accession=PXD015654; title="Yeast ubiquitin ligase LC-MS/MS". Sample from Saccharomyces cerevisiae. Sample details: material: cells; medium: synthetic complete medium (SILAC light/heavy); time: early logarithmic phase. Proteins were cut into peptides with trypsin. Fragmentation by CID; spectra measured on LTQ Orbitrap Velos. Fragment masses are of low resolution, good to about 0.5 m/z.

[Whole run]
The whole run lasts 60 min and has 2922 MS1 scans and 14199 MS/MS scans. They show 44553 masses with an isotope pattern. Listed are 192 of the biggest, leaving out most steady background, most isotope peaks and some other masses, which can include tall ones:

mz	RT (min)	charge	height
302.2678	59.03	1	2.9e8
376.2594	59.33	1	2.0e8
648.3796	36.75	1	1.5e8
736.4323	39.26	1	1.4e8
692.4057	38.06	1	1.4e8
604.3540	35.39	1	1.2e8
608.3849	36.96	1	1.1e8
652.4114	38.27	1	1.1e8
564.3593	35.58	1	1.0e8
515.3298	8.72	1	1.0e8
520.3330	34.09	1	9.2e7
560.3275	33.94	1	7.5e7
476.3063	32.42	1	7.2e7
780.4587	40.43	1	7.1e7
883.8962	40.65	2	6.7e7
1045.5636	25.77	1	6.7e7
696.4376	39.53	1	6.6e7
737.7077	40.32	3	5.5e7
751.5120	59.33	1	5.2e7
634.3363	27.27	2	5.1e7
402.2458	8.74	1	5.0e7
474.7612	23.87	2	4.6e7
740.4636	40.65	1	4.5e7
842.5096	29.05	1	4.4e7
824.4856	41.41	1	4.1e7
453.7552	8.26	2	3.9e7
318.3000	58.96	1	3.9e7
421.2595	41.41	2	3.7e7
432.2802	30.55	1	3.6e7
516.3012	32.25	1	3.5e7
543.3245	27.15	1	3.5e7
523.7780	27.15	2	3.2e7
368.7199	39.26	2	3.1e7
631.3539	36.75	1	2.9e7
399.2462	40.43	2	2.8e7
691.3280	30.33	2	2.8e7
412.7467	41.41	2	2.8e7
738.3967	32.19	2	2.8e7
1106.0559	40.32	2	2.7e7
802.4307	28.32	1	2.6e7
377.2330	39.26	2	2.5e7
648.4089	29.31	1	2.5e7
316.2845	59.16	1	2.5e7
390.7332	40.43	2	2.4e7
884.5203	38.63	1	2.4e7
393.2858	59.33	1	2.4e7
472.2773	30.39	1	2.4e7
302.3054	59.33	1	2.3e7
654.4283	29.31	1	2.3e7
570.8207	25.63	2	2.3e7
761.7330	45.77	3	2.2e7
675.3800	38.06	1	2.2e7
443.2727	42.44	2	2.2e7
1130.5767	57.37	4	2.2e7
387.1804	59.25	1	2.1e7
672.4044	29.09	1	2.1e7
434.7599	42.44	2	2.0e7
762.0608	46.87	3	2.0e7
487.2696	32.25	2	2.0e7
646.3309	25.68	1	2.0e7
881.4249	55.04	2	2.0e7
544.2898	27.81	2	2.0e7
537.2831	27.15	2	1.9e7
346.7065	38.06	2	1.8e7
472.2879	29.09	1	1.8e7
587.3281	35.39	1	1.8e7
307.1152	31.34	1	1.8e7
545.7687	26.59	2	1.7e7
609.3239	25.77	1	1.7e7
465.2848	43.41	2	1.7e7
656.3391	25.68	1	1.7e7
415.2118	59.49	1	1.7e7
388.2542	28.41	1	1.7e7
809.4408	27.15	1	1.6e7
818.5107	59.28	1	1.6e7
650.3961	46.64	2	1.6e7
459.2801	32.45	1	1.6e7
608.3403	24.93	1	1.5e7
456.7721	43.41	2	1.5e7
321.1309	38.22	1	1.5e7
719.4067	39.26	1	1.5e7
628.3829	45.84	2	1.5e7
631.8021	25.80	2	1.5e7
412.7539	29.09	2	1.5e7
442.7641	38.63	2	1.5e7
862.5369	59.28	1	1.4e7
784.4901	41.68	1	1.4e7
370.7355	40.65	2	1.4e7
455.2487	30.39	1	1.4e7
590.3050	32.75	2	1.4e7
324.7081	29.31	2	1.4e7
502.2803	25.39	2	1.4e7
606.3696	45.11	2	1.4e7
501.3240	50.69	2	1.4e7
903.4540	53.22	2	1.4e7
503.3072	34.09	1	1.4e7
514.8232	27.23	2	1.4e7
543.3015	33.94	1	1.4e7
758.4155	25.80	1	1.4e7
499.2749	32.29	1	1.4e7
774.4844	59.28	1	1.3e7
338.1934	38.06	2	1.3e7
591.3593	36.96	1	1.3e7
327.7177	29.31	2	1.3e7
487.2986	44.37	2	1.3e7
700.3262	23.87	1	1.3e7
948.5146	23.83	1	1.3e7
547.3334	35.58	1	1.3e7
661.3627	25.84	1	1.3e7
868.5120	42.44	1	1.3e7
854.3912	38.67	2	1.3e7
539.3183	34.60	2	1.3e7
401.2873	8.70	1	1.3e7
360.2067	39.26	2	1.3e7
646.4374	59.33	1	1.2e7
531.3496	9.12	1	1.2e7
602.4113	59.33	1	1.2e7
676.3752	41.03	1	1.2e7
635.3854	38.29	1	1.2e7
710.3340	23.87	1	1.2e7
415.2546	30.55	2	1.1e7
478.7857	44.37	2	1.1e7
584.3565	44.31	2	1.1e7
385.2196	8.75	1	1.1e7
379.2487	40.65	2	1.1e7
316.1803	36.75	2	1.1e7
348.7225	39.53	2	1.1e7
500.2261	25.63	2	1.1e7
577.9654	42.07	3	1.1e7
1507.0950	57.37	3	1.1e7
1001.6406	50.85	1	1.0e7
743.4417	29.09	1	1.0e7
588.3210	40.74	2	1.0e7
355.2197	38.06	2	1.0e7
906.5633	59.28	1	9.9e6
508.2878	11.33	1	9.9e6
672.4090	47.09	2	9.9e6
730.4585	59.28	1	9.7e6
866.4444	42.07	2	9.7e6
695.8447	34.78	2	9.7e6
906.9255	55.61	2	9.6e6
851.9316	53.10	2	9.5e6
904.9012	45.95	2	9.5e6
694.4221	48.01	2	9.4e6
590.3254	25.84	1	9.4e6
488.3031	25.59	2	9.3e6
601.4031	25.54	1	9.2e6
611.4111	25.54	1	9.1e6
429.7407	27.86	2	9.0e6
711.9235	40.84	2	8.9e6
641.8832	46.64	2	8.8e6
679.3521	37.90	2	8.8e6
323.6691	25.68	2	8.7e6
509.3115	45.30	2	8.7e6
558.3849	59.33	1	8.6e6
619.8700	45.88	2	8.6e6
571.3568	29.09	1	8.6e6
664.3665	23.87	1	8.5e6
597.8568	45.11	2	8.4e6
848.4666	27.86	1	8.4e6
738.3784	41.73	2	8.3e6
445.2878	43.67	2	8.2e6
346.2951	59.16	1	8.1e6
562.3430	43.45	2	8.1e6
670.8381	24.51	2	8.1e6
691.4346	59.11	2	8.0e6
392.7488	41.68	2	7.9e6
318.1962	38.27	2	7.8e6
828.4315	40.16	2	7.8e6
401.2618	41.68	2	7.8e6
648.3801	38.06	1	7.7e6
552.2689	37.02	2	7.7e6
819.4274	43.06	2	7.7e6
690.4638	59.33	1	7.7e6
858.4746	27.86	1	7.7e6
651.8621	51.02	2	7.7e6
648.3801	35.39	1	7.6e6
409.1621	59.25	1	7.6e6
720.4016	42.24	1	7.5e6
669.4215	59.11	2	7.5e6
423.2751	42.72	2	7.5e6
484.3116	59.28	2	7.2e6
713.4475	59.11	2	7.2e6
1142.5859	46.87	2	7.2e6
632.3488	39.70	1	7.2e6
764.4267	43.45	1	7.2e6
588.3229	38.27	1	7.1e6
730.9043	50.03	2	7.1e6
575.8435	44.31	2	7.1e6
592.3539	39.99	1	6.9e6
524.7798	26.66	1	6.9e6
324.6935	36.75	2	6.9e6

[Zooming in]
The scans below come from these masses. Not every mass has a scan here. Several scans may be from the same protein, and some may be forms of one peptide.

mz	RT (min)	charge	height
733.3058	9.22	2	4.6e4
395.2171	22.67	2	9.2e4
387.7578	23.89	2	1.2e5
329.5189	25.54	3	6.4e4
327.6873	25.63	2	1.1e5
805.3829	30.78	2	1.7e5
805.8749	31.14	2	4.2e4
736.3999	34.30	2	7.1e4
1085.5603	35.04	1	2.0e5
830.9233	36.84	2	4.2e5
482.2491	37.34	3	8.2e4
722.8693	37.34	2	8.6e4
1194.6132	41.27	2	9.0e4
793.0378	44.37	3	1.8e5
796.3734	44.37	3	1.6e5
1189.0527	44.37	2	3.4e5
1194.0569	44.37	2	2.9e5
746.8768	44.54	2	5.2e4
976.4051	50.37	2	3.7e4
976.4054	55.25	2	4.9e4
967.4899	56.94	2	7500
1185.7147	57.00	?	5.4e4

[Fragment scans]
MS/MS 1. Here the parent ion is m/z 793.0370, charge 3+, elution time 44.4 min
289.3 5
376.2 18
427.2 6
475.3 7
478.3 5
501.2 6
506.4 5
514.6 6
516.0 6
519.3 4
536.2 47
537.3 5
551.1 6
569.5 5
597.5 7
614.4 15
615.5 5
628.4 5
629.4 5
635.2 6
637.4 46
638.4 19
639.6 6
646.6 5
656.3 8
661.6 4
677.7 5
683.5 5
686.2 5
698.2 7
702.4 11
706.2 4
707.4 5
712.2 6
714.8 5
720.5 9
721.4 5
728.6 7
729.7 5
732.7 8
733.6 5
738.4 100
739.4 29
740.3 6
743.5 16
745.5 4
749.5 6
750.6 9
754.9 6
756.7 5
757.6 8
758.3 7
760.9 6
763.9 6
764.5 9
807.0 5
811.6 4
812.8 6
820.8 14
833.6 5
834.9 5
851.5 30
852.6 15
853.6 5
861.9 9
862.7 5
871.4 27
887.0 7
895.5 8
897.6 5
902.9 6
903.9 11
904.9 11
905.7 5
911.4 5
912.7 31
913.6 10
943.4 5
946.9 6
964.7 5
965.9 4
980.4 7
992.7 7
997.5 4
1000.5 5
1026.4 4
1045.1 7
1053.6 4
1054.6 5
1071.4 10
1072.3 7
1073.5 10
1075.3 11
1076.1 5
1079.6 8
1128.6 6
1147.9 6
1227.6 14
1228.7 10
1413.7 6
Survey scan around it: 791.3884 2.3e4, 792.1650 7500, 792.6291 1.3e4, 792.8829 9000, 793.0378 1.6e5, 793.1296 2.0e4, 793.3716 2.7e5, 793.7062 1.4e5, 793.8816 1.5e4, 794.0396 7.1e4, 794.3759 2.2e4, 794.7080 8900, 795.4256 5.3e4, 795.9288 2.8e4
Fragment ions: 289.3 y3 +GGR, 376.2 y4 +S, 536.2 y5 +C(cam), 637.4 y6 +T, 738.4 y7 +T, 851.5 y8 +I, 1079.6 y10 +DL, 732.7 y15++, 1075.3 y20++, 656.3 b5, 1000.5 b8 +QES, 1071.4 b9 +A, 1128.6 b10 +G, 1227.6 b11 +V, 614.4 b11++, 1413.7 b13 +AD, 763.9 b14++ +L, 820.8 b15++ +I, 871.4 b16++ +T, 1073.5 b20++, 912.7 b17-H2O++, 537.3 y5 isotope, 739.4 y7 isotope, 852.6 y8 isotope, 1072.3 b9 isotope, 1228.7 b11 isotope
Possible peptides:
1. VETYYQESAGVADLITTC(cam)SGGR: high
Source protein: Glycerol-3-phosphate dehydrogenase [NAD(+)] 2, mitochondrial (GPD2, P41911)

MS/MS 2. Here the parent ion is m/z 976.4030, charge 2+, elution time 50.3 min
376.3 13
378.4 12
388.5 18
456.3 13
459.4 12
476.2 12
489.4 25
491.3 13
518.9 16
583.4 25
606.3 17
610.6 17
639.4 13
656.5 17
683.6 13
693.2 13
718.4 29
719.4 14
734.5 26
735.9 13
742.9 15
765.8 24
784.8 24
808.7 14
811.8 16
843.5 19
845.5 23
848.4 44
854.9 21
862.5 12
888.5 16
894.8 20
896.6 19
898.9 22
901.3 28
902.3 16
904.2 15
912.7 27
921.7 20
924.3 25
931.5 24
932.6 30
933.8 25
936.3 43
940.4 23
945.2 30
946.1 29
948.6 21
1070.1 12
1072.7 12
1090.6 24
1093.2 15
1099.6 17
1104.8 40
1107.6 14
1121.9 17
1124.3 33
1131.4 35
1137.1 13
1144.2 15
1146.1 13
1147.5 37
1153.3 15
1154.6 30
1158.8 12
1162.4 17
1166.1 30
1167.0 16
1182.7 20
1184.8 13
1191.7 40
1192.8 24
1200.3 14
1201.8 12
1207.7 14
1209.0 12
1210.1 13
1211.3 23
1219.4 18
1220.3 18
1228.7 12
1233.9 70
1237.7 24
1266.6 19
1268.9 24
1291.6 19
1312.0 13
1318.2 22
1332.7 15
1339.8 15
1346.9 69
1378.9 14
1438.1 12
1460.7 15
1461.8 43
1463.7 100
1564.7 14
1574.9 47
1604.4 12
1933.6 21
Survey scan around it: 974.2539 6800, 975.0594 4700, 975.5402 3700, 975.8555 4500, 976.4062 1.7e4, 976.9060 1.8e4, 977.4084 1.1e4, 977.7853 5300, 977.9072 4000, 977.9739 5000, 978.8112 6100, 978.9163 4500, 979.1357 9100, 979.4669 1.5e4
Fragment ions: 378.4 y3 +DDE, 491.3 y4 +I, 606.3 y5 +D, 848.4 y7 +EL, 1090.6 y9 +IE, 1237.7 y10 +M(ox), 1463.7 y12 +PE, 376.3 b3 +MED, 489.4 b4 +L, 862.5 b7 +PEM(ox), 1104.8 b9 +IE, 1233.9 b10 +E, 1346.9 b11 +L, 1461.8 b12 +D, 1574.9 b13 +I, 1072.7 y9-H2O
Possible peptides:
1. MEDLPEM(ox)IEELDIDDE: high
Source protein: Glycerol-3-phosphate dehydrogenase [NAD(+)] 2, mitochondrial (GPD2, P41911)

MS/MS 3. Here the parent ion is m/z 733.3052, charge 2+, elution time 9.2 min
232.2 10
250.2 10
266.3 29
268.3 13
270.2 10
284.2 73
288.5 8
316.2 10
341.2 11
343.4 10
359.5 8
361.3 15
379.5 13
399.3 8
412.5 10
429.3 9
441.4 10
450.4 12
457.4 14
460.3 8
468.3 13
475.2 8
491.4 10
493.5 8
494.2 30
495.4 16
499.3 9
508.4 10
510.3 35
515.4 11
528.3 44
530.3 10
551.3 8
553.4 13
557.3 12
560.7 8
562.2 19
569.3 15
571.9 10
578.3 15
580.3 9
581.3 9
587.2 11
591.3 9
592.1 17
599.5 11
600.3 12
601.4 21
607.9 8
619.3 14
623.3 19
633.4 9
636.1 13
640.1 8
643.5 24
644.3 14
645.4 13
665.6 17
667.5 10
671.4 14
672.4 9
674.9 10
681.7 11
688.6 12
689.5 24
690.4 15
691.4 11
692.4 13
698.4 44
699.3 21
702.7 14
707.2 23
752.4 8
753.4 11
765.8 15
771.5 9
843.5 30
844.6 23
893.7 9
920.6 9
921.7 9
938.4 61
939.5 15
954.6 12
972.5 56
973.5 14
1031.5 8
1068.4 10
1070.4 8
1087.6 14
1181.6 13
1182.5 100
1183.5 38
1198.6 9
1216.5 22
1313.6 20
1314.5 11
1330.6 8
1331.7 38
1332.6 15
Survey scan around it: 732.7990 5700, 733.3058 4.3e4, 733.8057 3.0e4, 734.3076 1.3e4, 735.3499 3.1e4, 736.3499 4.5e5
Fragment ions: 284.2 y2 +MK(+6), 399.3 y3 +D, 528.3 y4 +E, 843.5 y7 +EAD, 972.5 y8 +E, 1087.6 y9 +D, 1216.5 y10 +E, 1331.7 y11 +D, 250.2 b2 +K(+6)D, 494.2 b4 +ED, 623.3 b5 +E, 752.4 b6 +E, 938.4 b8 +AD, 1182.5 b10 +ED, 1313.6 b11 +M, 1198.6 y10-H2O, 232.2 b2-H2O, 361.3 b3-H2O, 939.5 b8 isotope, 973.5 y8 isotope, 1183.5 b10 isotope, 1332.6 y11 isotope
Possible peptides:
1. K(+6)DEDEEADEDMK(+6): high
Source protein: Proteasome subunit alpha type-3 (PRE9, P23638)

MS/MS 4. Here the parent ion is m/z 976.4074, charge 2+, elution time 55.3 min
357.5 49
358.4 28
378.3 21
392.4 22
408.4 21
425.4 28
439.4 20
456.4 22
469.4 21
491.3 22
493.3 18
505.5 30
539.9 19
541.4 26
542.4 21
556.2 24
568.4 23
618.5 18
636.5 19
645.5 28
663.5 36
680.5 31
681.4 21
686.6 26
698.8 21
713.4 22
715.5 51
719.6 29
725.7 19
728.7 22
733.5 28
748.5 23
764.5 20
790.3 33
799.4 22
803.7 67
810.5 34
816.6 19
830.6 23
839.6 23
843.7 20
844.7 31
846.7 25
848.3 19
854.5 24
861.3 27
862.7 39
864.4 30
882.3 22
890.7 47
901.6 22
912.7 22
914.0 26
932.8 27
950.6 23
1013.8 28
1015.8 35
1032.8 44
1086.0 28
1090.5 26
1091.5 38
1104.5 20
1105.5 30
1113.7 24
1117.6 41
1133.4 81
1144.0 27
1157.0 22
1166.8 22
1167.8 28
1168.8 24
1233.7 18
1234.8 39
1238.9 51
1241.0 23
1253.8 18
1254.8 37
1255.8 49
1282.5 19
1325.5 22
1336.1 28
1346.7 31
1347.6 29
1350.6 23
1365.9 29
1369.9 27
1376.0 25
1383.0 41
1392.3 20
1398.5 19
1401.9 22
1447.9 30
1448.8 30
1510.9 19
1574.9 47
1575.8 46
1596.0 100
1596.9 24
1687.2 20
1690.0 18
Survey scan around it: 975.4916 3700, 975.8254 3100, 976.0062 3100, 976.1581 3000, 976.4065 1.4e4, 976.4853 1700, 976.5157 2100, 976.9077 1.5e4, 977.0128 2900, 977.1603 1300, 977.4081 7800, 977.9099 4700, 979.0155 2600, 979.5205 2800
Same precursor as scan 2, but 5 min later. A modification may sit on another residue here, which would move the fragments between the two sites. Shared peaks include scan 2's b9, b10, b11, b13, y3, y4, y7 and y9.
Fragment ions: 378.3 y3 +DDE, 491.3 y4 +I, 719.6 y6 +LD, 848.3 y7 +E, 1090.5 y9 +IE, 1350.6 y11 +EM, 1447.9 y12 +P, 392.4 b3 +M(ox)ED, 505.5 b4 +L, 862.7 b7 +PEM, 1104.5 b9 +IE, 1233.7 b10 +E, 1346.7 b11 +L, 1574.9 b13 +DI, 1690.0 b14 +D, 713.4 b6-H2O, 1347.6 b11 isotope, 1448.8 y12 isotope, 1575.8 b13 isotope
Possible peptides:
1. M(ox)EDLPEMIEELDIDDE: medium
2. MEDLPEM(ox)IEELDIDDE: very low
Too few site-determining ions to place the modification firmly.
Source protein: Glycerol-3-phosphate dehydrogenase [NAD(+)] 2, mitochondrial (GPD2, P41911)

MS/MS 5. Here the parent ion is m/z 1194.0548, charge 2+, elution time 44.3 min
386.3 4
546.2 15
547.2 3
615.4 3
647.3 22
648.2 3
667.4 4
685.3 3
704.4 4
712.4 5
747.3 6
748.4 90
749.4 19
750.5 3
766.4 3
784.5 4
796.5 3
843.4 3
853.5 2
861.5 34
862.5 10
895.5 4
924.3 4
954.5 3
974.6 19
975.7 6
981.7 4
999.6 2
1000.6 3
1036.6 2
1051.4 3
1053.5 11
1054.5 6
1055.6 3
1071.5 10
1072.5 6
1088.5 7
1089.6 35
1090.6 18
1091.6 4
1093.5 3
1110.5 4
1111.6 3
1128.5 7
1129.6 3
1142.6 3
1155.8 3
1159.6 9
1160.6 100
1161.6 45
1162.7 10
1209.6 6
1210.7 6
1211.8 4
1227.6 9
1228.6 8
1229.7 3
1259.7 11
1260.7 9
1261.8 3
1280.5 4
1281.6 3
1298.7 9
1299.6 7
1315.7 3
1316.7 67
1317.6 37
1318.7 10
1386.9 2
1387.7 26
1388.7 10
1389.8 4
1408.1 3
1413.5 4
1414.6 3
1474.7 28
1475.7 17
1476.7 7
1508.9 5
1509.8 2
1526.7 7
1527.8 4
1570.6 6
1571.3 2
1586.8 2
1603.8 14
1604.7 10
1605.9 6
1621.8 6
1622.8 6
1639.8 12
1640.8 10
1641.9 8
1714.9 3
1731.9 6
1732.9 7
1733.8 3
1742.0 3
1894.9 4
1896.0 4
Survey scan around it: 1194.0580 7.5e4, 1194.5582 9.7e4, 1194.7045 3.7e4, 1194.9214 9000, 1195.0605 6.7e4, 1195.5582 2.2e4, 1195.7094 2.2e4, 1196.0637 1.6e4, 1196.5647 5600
Against scan 1, the neutral mass is about 10.01 Da heavier. Shared peaks include that scan's b8, b9, b10, b11 and b13. Shifted by that mass: scan 1's y4 to 386.3, y5 to 546.2, y6 to 647.3, y7 to 748.4, y8 to 861.5.
Fragment ions: 386.3 y4, 546.2 y5 +C(cam), 647.3 y6 +T, 748.4 y7 +T, 861.5 y8 +I, 974.6 y9 +L, 1089.6 y10 +D, 1160.6 y11 +A, 1259.7 y12 +V, 1316.7 y13 +G, 1387.7 y14 +A, 1474.7 y15 +S, 1603.8 y16 +E, 1731.9 y17 +Q, 1894.9 y18 +Y, 784.5 b6, 1000.6 b8 +ES, 1071.5 b9 +A, 1128.5 b10 +G, 1227.6 b11 +V, 1298.7 b12 +A, 1413.5 b13 +D, 1526.7 b14 +L, 1639.8 b15 +I, 843.4 y8-H2O, 1142.6 y11-H2O, 1586.8 y16-NH3, 1714.9 y17-NH3, 766.4 b6-H2O, 895.5 b7-H2O, 1053.5 b9-H2O, 1110.5 b10-H2O, 1209.6 b11-H2O, 1280.5 b12-H2O, 1621.8 b15-H2O, 547.2 y5 isotope, 648.2 y6 isotope, 749.4 y7 isotope, 862.5 y8 isotope, 975.7 y9 isotope, 1090.6 y10 isotope, 1129.6 b10 isotope, 1161.6 y11 isotope, 1210.7 b11-H2O isotope, 1228.6 b11 isotope, 1260.7 y12 isotope, 1317.6 y13 isotope, 1388.7 y14 isotope, 1414.6 b13 isotope, 1475.7 y15 isotope, 1527.8 b14 isotope, 1604.7 y16 isotope, 1640.8 b15 isotope, 1732.9 y17 isotope, 1896.0 y18 isotope
Possible peptides:
1. VETYYQESAGVADLITTC(cam)SGGR(+10): high
Source protein: Glycerol-3-phosphate dehydrogenase [NAD(+)] 2, mitochondrial (GPD2, P41911)

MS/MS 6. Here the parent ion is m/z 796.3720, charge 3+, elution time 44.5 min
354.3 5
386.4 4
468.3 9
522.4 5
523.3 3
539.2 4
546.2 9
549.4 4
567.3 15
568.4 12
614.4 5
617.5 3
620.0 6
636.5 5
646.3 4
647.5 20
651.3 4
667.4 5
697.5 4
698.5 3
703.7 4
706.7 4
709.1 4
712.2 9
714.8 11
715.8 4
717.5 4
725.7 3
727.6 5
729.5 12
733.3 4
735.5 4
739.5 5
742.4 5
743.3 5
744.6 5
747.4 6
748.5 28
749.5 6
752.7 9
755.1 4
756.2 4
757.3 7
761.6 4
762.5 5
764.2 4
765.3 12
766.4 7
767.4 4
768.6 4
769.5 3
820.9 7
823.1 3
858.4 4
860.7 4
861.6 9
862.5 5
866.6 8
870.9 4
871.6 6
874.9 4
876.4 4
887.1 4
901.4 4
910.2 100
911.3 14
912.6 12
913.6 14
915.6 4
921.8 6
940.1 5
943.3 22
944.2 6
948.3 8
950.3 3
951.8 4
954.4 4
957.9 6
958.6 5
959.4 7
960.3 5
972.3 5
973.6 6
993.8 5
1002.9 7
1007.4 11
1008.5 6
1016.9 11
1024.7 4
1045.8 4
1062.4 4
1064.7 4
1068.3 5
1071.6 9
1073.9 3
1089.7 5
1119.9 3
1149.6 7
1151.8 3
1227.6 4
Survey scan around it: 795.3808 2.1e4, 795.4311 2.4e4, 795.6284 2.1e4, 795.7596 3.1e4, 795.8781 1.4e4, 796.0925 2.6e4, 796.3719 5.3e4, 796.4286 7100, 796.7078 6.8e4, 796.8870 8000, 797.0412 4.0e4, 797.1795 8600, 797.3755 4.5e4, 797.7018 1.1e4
The same neutral mass as scan 5, at another charge and at about the same time. Shared peaks include scan 5's b9, y4, y5, y6, y7, y8 and y10.
Fragment ions: 386.4 y4, 546.2 y5 +C(cam), 647.5 y6 +T, 748.5 y7 +T, 861.6 y8 +I, 1089.7 y10 +DL, 948.3 y18++, 913.6 b7, 1071.6 b9 +SA, 912.6 b17-H2O++, 749.5 y7 isotope, 862.5 y8 isotope
Possible peptides:
1. VETYYQESAGVADLITTC(cam)SGGR(+10): high
Source protein: Glycerol-3-phosphate dehydrogenase [NAD(+)] 2, mitochondrial (GPD2, P41911)

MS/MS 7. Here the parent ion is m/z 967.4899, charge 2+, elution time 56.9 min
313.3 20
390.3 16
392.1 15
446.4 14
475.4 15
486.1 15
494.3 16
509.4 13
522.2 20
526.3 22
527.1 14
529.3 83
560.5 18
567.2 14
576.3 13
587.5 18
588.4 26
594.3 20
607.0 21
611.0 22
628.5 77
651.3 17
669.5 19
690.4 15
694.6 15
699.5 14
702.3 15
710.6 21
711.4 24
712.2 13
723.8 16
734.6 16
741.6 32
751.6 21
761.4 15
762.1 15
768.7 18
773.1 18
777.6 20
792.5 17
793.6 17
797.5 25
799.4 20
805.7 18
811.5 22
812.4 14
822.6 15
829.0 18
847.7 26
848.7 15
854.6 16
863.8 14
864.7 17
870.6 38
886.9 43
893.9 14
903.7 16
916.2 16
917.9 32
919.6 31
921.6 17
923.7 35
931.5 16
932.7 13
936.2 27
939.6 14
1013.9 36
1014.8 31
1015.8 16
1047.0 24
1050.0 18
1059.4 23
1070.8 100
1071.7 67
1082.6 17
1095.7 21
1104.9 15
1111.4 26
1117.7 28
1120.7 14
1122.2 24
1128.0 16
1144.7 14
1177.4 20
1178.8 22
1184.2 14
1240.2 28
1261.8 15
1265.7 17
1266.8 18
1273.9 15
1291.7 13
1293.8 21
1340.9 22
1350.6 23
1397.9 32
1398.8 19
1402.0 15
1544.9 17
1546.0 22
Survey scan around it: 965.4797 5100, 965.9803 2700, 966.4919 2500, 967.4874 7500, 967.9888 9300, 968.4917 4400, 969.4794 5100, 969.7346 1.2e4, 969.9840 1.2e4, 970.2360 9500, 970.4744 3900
Fragment ions: 529.3 y4, 628.5 y5 +V, 741.6 y6 +L, 870.6 y7 +E, 1070.8 y9 +IS, 1340.9 y12 +GNV, 1397.9 y13 +G, 699.5 y13++, 1544.9 y14 +F, 773.1 y14++, 390.3 b3 +FEL, 594.3 b5 +FG, 651.3 b6 +G, 864.7 b8 +NV, 1266.8 y11-NH3, 509.4 a4, 1071.7 y9 isotope, 1398.8 y13 isotope
Possible peptides:
1. FELFGGNVISELVSC(cam)EK(+6): high
Source protein: Hsp90 co-chaperone AHA1 (AHA1, Q12449)

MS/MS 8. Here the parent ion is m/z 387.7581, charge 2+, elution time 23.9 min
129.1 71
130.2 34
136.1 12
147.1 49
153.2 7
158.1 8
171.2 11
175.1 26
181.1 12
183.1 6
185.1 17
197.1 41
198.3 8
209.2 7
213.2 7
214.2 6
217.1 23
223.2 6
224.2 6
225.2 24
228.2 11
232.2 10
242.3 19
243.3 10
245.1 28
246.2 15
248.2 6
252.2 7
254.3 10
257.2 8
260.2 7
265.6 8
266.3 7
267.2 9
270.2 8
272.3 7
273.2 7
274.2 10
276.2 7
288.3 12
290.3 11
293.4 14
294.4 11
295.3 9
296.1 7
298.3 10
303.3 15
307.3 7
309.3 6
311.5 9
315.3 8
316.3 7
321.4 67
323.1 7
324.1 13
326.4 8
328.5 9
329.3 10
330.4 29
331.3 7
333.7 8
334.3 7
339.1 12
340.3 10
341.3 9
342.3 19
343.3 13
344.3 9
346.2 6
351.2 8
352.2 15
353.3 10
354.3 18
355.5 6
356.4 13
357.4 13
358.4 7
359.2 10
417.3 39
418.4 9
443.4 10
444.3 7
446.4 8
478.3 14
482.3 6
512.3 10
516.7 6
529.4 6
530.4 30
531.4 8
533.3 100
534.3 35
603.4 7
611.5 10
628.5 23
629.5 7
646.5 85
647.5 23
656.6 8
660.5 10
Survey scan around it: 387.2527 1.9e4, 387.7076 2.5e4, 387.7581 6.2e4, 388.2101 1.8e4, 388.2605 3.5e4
Fragment ions: 147.1 y1 +K, 246.2 y2 +V, 359.2 y3 +L, 446.4 y4 +S, 533.3 y5 +S, 646.5 y6 +I, 242.3 b2 +KI, 329.3 b3 +S, 529.4 b5 +SL, 129.1 y1-H2O, 228.2 y2-H2O, 342.3 y3-NH3, 225.2 b2-NH3, 512.3 b5-NH3, 534.3 y5 isotope, 647.5 y6 isotope
Possible peptides:
1. KISSLVK: fairly high
Source protein: N-(5'-phosphoribosyl)anthranilate isomerase (TRP1, P00912) (or a close relative)

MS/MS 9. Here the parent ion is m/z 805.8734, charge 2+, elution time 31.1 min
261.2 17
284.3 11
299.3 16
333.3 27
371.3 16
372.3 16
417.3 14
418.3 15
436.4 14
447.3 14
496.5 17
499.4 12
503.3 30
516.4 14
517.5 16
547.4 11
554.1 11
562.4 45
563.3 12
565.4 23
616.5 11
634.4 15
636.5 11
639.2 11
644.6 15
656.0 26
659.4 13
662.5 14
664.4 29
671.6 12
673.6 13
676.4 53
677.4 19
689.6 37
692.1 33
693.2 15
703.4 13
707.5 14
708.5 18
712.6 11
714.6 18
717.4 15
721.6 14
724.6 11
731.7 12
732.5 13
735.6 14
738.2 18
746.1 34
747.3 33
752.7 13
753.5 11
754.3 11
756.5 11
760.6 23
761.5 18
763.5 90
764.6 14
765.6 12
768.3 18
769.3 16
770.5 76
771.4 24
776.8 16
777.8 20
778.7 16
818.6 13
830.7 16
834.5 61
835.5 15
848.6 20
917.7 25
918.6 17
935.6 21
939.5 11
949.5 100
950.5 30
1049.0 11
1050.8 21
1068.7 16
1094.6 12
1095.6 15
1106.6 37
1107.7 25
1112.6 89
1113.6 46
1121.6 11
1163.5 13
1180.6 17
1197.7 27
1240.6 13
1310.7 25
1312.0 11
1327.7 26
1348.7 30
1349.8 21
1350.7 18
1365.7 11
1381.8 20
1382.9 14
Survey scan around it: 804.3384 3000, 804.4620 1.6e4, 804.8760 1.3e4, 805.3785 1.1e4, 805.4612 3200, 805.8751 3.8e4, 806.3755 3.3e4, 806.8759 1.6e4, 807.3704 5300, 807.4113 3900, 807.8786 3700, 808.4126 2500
Fragment ions: 333.3 y3 +SAR, 562.4 y5 +NN(deam), 676.4 y6 +N, 763.5 y7 +S, 834.5 y8 +A, 949.5 y9 +D, 1112.6 y10 +Y, 1240.6 y11 +Q, 1327.7 y12 +S, 664.4 y12++, 284.3 b3 +GLI, 371.3 b4 +S, 499.4 b5 +Q, 662.5 b6 +Y, 848.6 b8 +DA, 935.6 b9 +S, 1365.7 b13, 659.4 y6-NH3, 1094.6 y10-H2O, 1310.7 y12-NH3, 917.7 b9-H2O, 1348.7 b13-NH3, 634.4 a6, 563.3 y5 isotope, 677.4 y6 isotope, 764.6 y7 isotope, 835.5 y8 isotope, 950.5 y9 isotope, 1113.6 y10 isotope, 1349.8 b13-NH3 isotope
Possible peptides:
1. GLISQYDASNNN(deam)SAR: low
2. GLISQYDASNN(deam)NSAR: low
3. GLISQYDASN(deam)NNSAR: very low
Too few site-determining ions to place the modification firmly.
Source protein: Protease 1 (P15636, Achromobacter lyticus), a common contaminant

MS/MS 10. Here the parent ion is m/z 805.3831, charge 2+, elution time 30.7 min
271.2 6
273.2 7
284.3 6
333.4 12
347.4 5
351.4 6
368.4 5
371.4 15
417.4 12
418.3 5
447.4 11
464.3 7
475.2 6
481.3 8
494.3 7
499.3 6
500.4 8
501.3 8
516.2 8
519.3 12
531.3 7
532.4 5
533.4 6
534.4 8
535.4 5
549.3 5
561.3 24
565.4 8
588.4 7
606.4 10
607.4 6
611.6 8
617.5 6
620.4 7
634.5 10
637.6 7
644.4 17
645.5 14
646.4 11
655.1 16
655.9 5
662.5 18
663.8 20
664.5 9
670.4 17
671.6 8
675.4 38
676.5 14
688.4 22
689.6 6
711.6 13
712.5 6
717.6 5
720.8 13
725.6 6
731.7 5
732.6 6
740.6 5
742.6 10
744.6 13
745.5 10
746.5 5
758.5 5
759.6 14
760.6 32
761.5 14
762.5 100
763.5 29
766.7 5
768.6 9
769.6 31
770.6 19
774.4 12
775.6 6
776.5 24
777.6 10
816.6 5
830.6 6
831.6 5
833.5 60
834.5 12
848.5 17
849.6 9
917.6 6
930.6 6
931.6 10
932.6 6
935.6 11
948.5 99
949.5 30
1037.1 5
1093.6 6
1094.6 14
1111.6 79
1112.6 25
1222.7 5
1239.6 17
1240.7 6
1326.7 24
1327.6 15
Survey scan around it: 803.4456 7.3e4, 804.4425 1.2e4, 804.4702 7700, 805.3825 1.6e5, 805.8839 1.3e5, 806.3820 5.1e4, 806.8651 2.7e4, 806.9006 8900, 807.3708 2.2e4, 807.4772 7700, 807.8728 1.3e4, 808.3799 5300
Fragment ions: 333.4 y3 +SAR, 447.4 y4 +N, 561.3 y5 +N, 675.4 y6 +N, 762.5 y7 +S, 833.5 y8 +A, 417.4 y8++, 948.5 y9 +D, 1111.6 y10 +Y, 1239.6 y11 +Q, 620.4 y11++, 1326.7 y12 +S, 284.3 b3 +GLI, 371.4 b4 +S, 499.3 b5 +Q, 662.5 b6 +Y, 848.5 b8 +DA, 935.6 b9 +S, 930.6 y9-H2O, 1093.6 y10-H2O, 1222.7 y11-NH3, 481.3 b5-H2O, 644.4 b6-H2O, 830.6 b8-H2O, 917.6 b9-H2O, 634.5 a6, 676.5 y6 isotope, 763.5 y7 isotope, 834.5 y8 isotope, 849.6 b8 isotope, 949.5 y9 isotope, 1112.6 y10 isotope, 1240.7 y11 isotope, 1327.6 y12 isotope
Possible peptides:
1. GLISQYDASNNNSAR: high
Source protein: Protease 1 (P15636, Achromobacter lyticus), a common contaminant

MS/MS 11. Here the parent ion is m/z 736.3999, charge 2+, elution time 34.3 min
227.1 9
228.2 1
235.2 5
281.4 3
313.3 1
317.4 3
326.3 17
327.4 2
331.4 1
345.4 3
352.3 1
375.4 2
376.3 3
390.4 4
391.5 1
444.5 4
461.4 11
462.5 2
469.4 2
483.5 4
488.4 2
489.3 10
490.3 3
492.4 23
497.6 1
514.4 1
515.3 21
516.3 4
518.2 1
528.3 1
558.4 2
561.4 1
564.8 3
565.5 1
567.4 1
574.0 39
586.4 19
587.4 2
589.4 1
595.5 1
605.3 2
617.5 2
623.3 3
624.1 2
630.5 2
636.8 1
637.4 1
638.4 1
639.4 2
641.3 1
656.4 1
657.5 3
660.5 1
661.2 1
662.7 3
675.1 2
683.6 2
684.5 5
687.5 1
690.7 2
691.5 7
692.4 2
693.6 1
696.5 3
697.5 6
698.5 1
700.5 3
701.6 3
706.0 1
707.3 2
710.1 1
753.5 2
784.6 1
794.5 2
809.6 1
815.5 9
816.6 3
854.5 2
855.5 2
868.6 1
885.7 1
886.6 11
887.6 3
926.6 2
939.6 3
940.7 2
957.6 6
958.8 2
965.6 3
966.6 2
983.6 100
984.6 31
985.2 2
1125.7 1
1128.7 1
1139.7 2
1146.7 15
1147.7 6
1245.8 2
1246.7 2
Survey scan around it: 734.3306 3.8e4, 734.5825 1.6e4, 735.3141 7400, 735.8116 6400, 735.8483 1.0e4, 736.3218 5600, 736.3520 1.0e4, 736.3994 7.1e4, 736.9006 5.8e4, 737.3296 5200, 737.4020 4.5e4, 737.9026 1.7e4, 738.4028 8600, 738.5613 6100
Fragment ions: 515.3 y5, 815.5 y8 +TQA, 983.6 y10 +PA, 492.4 y10++, 1146.7 y11 +Y, 574.0 y11++, 1245.8 y12 +V, 623.3 y12++, 227.1 b2 +LL, 326.3 b3 +V, 489.3 b4 +Y, 657.5 b6 +PA, 957.6 b9 +TQA, 696.5 y7-H2O, 697.5 y7-NH3, 965.6 y10-H2O, 939.6 b9-H2O, 461.4 a4, 586.4 y6 or b5, 886.6 b8 or y9, 490.3 b4 isotope, 516.3 y5 isotope, 698.5 y7-NH3 isotope, 816.6 y8 isotope, 958.8 b9 isotope, 966.6 y10-H2O isotope, 984.6 y10 isotope, 1147.7 y11 isotope
Possible peptides:
1. LLVYPATQAPAGDR: high
Source protein: Protease 1 (P15636, Achromobacter lyticus), a common contaminant

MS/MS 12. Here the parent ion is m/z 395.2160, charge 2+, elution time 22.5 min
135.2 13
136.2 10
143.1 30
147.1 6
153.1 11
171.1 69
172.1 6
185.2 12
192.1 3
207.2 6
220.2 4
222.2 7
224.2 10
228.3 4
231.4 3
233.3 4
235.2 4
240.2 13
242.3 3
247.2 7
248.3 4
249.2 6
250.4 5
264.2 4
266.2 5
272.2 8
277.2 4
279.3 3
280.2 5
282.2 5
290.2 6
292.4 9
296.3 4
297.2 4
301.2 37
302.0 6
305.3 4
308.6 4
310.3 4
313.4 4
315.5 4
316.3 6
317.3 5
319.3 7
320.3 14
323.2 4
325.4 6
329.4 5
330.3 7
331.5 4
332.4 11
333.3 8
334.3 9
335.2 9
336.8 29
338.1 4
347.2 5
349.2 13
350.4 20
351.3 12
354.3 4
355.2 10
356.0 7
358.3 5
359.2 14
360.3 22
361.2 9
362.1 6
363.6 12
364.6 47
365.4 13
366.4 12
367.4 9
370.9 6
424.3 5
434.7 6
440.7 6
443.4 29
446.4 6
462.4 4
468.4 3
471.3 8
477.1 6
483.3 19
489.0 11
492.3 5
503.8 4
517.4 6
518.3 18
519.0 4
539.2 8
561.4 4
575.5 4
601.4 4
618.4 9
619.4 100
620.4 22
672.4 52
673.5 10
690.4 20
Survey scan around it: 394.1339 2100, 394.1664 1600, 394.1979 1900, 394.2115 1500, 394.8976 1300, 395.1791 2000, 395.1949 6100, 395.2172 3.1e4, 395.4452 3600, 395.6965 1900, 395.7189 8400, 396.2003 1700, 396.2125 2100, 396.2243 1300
Fragment ions: 224.2 y2 +AK(+6), 355.2 y3 +M, 518.3 y4 +Y, 619.4 y5 +T, 690.4 y6 +A, 171.1 b2 +VA, 272.2 b3 +T, 135.2 y1-H2O, 601.4 y5-H2O, 143.1 a2, 153.1 y1 or b2-H2O, 620.4 y5 isotope
Possible peptides:
1. VATYMAK(+6): high
Source protein: Glycerol-3-phosphate dehydrogenase [NAD(+)] 2, mitochondrial (GPD2, P41911)

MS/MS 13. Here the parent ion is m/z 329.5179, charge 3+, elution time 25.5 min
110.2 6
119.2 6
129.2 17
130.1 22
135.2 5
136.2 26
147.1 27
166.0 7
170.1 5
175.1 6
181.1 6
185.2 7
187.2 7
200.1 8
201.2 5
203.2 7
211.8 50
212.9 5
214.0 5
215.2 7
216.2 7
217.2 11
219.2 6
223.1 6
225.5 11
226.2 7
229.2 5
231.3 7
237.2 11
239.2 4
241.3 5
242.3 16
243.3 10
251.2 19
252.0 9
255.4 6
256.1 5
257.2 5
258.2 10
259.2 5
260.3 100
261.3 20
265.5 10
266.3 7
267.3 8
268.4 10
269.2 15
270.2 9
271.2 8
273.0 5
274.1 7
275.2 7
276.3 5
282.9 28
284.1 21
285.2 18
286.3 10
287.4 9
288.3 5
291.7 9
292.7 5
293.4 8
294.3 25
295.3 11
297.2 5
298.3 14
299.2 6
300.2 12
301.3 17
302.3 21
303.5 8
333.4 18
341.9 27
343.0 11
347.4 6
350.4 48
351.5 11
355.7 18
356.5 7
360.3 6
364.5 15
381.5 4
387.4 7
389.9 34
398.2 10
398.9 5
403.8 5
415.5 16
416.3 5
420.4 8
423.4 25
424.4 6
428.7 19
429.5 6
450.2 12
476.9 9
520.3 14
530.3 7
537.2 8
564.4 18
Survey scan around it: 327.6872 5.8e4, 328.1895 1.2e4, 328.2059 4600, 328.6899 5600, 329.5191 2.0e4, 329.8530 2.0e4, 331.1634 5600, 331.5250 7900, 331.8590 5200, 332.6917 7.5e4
Fragment ions: 147.1 y1 +K, 260.3 y2 +L, 423.4 y3 +Y, 269.2 y4++ +N, 333.4 y5++ +Q, 251.2 b2 +IH, 564.4 b5 +AQN, 282.9 b5++, 364.5 b6++ +Y, 129.2 y1-H2O, 242.3 y2-H2O, 110.2 Imm-H, 136.2 Imm-Y, 424.4 y3 isotope
Possible peptides:
1. IHAQNYLK: fairly high
Source protein: Proteasome subunit alpha type-3 (PRE9, P23638)

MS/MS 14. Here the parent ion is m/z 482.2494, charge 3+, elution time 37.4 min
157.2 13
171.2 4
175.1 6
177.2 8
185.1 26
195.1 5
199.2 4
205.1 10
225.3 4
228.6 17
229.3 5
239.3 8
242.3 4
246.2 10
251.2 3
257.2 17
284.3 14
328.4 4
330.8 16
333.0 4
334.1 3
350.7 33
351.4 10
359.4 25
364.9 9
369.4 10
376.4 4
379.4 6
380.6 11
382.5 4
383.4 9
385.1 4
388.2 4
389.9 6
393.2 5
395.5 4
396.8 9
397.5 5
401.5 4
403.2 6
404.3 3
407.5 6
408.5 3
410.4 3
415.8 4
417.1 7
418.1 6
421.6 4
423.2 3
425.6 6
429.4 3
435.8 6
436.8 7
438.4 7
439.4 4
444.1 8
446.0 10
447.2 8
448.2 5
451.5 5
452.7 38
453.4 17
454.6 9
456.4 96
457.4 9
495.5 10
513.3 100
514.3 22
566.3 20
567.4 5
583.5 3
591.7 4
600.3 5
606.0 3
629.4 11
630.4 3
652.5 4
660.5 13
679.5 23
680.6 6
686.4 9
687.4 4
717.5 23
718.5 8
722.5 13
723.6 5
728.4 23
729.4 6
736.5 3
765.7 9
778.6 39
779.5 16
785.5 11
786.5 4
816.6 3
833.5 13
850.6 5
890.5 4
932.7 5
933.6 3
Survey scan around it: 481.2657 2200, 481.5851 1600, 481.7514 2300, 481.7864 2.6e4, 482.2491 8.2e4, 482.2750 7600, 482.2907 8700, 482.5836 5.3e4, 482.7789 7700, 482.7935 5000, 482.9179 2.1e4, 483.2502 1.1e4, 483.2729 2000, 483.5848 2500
Fragment ions: 246.2 y2 +AR, 359.4 y3 +L, 456.4 y4 +P, 513.3 y5 +G, 257.2 y5++, 660.5 y6 +F, 330.8 y6++, 717.5 y7 +G, 816.6 y8 +V, 629.4 b5, 728.4 b6 +V, 364.9 b6++, 785.5 b7 +G, 393.2 b7++, 495.5 b9++ +FG, 157.2 y1-H2O, 457.4 y4 isotope, 514.3 y5 isotope, 630.4 b5 isotope, 718.5 y7 isotope, 729.4 b6 isotope, 786.5 b7 isotope
Possible peptides:
1. VNHDYVGFGPLAR: high
Source protein: Protease 1 (P15636, Achromobacter lyticus), a common contaminant

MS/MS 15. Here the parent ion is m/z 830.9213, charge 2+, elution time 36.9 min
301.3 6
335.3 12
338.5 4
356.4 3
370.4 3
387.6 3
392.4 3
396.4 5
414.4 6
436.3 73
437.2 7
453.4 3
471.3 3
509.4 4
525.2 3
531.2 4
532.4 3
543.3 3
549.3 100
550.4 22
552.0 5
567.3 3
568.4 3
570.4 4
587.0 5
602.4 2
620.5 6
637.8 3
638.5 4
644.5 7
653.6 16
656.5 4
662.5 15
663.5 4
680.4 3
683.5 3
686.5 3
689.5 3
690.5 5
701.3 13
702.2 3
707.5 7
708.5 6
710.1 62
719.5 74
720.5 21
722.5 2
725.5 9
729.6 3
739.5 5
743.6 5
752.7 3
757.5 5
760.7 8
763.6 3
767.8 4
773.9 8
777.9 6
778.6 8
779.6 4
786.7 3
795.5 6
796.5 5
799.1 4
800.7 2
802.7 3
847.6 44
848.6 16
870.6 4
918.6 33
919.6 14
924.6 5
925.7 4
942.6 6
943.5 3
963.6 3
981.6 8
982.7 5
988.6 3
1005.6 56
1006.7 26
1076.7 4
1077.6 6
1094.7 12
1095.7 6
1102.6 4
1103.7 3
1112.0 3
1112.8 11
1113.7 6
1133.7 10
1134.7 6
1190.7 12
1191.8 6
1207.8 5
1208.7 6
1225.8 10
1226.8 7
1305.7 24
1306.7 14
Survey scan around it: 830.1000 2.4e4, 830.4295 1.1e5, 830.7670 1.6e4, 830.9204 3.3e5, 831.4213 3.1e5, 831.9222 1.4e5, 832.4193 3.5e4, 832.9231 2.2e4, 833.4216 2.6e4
Fragment ions: 335.3 y2 +C(cam)R, 436.3 y3 +T, 549.3 y4 +I, 662.5 y5 +I, 719.5 y6 +G, 847.6 y7 +Q, 918.6 y8 +A, 1005.6 y9 +S, 1133.7 y10 +Q, 1190.7 y11 +G, 1305.7 y12 +N(deam), 653.6 y12++, 710.1 y13++ +L, 356.4 b3 +ELL, 471.3 b4 +N(deam), 656.5 b6 +GQ, 743.6 b7 +S, 942.6 b9 +AQ, 1112.8 b11 +GI, 1225.8 b12 +I, 988.6 y9-NH3, 453.4 b4-H2O, 638.5 b6-H2O, 725.5 b7-H2O, 924.6 b9-H2O, 981.6 b10-H2O, 1094.7 b11-H2O, 1207.8 b12-H2O, 1208.7 b12-NH3, 437.2 y3 isotope, 550.4 y4 isotope, 663.5 y5 isotope, 720.5 y6 isotope, 848.6 y7 isotope, 919.6 y8 isotope, 925.7 b9-H2O isotope, 943.5 b9 isotope, 1006.7 y9 isotope, 1113.7 b11 isotope, 1134.7 y10 isotope, 1191.8 y11 isotope, 1226.8 b12 isotope, 1306.7 y12 isotope
Possible peptides:
1. ELLN(deam)GQSAQGIITC(cam)R: high
Source protein: Glycerol-3-phosphate dehydrogenase [NAD(+)] 2, mitochondrial (GPD2, P41911)

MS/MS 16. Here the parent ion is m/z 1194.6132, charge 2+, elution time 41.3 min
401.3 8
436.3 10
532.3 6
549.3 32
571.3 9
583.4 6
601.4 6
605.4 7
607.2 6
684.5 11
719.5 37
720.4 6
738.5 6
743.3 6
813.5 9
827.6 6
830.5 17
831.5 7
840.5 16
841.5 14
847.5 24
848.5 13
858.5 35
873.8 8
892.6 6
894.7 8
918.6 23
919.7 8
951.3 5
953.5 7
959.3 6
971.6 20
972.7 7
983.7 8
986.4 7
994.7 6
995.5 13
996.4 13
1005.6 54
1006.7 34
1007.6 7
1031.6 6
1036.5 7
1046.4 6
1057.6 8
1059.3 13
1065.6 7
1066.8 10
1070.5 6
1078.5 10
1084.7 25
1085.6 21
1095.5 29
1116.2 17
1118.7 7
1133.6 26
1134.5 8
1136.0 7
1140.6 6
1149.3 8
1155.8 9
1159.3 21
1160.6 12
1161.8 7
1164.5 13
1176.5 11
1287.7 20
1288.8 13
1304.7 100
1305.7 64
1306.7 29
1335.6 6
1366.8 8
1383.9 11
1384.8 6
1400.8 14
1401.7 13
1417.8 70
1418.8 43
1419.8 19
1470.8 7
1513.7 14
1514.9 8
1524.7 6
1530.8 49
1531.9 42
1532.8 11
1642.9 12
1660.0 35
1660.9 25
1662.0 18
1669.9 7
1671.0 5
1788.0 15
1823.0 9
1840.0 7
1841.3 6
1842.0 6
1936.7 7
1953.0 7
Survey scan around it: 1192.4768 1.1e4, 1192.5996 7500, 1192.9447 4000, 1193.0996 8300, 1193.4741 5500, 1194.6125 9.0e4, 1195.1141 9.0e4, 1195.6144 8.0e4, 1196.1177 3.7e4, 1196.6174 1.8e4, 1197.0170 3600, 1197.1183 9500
Against scan 15, the neutral mass is about 727.38 Da heavier. The peaks in common include scan 15's y3, y4, y6, y7, y8, y9 and y10. Moved by the same mass: that scan's b6 to 1383.9 (b13 here), b7 to 1470.8 (b14 here), b9 to 1669.9 (b16 here), b11 to 1840.0 (b18 here), b12 to 1953.0 (b19 here).
Fragment ions: 436.3 y3 +TC(cam)R, 549.3 y4 +I, 719.5 y6 +GI, 847.5 y7 +Q, 918.6 y8 +A, 1005.6 y9 +S, 1133.6 y10 +Q, 1304.7 y12 +NG, 1417.8 y13 +L, 1530.8 y14 +L, 1660.0 y15 +E, 1788.0 y16 +K, 894.7 y16++, 994.7 y18++ +AE, 1059.3 y19++ +E, 401.3 b4, 601.4 b6 +AE, 858.5 b8 +KE, 971.6 b9 +L, 1084.7 b10 +L, 1383.9 b13 +NGQ, 1470.8 b14 +S, 1669.9 b16 +AQ, 1840.0 b18 +GI, 1953.0 b19 +I, 532.3 y4-NH3, 1287.7 y12-NH3, 1400.8 y13-NH3, 1642.9 y15-NH3, 583.4 b6-H2O, 840.5 b8-H2O, 953.5 b9-H2O, 1366.8 b13-NH3, 1823.0 b18-NH3, 720.4 y6 isotope, 848.5 y7 isotope, 919.7 y8 isotope, 972.7 b9 isotope, 1006.7 y9 isotope, 1085.6 b10 isotope, 1134.5 y10 isotope, 1288.8 y12-NH3 isotope, 1305.7 y12 isotope, 1384.8 b13 isotope, 1401.7 y13-NH3 isotope, 1418.8 y13 isotope, 1531.9 y14 isotope, 1660.9 y15 isotope, 1671.0 b16 isotope
Possible peptides:
1. SALEAEKELLNGQSAQGIITC(cam)R: high
Source protein: Glycerol-3-phosphate dehydrogenase [NAD(+)] 2, mitochondrial (GPD2, P41911)

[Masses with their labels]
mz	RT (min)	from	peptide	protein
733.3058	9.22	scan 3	K(+6)DEDEEADEDMK(+6)	PRE9
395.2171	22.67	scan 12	VATYMAK(+6)	GPD2
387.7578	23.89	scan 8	KISSLVK	TRP1 (or a close relative)
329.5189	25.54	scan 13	IHAQNYLK	PRE9
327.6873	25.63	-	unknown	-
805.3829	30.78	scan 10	GLISQYDASNNNSAR	Protease 1 (P15636) of Achromobacter lyticus, a contaminant
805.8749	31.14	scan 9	GLISQYDASNNN(deam)SAR (site uncertain)	Protease 1 (P15636) of Achromobacter lyticus, a contaminant
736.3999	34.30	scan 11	LLVYPATQAPAGDR	Protease 1 (P15636) of Achromobacter lyticus, a contaminant
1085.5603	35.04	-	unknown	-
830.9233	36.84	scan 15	ELLN(deam)GQSAQGIITC(cam)R	GPD2
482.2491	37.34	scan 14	VNHDYVGFGPLAR	Protease 1 (P15636) of Achromobacter lyticus, a contaminant
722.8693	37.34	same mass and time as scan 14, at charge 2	VNHDYVGFGPLAR	Protease 1 (P15636) of Achromobacter lyticus, a contaminant
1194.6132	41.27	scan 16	SALEAEKELLNGQSAQGIITC(cam)R	GPD2
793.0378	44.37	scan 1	VETYYQESAGVADLITTC(cam)SGGR	GPD2
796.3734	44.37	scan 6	VETYYQESAGVADLITTC(cam)SGGR(+10)	GPD2
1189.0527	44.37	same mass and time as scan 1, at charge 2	VETYYQESAGVADLITTC(cam)SGGR	GPD2
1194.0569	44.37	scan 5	VETYYQESAGVADLITTC(cam)SGGR(+10)	GPD2
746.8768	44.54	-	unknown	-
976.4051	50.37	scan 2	MEDLPEM(ox)IEELDIDDE	GPD2
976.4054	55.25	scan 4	M(ox)EDLPEMIEELDIDDE (site uncertain)	GPD2
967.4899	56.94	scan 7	FELFGGNVISELVSC(cam)EK(+6)	AHA1
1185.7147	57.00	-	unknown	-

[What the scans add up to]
- Scans 1, 2, 4, 5, 6, 12, 15 and 16: 5 peptides of Glycerol-3-phosphate dehydrogenase [NAD(+)] 2, mitochondrial (GPD2, P41911). These scans cover residues 338-359, 363-369, 373-394 and 425-440 of its 440 residues.
- Scans 3 and 13: 2 peptides of Proteasome subunit alpha type-3 (PRE9, P23638). These scans cover residues 93-100 and 247-258 of its 258 residues.
- Scans 9, 10, 11 and 14: 3 peptides of Protease 1 (P15636, Achromobacter lyticus), a common contaminant. These scans cover residues 123-151 and 184-196 of its 653 residues.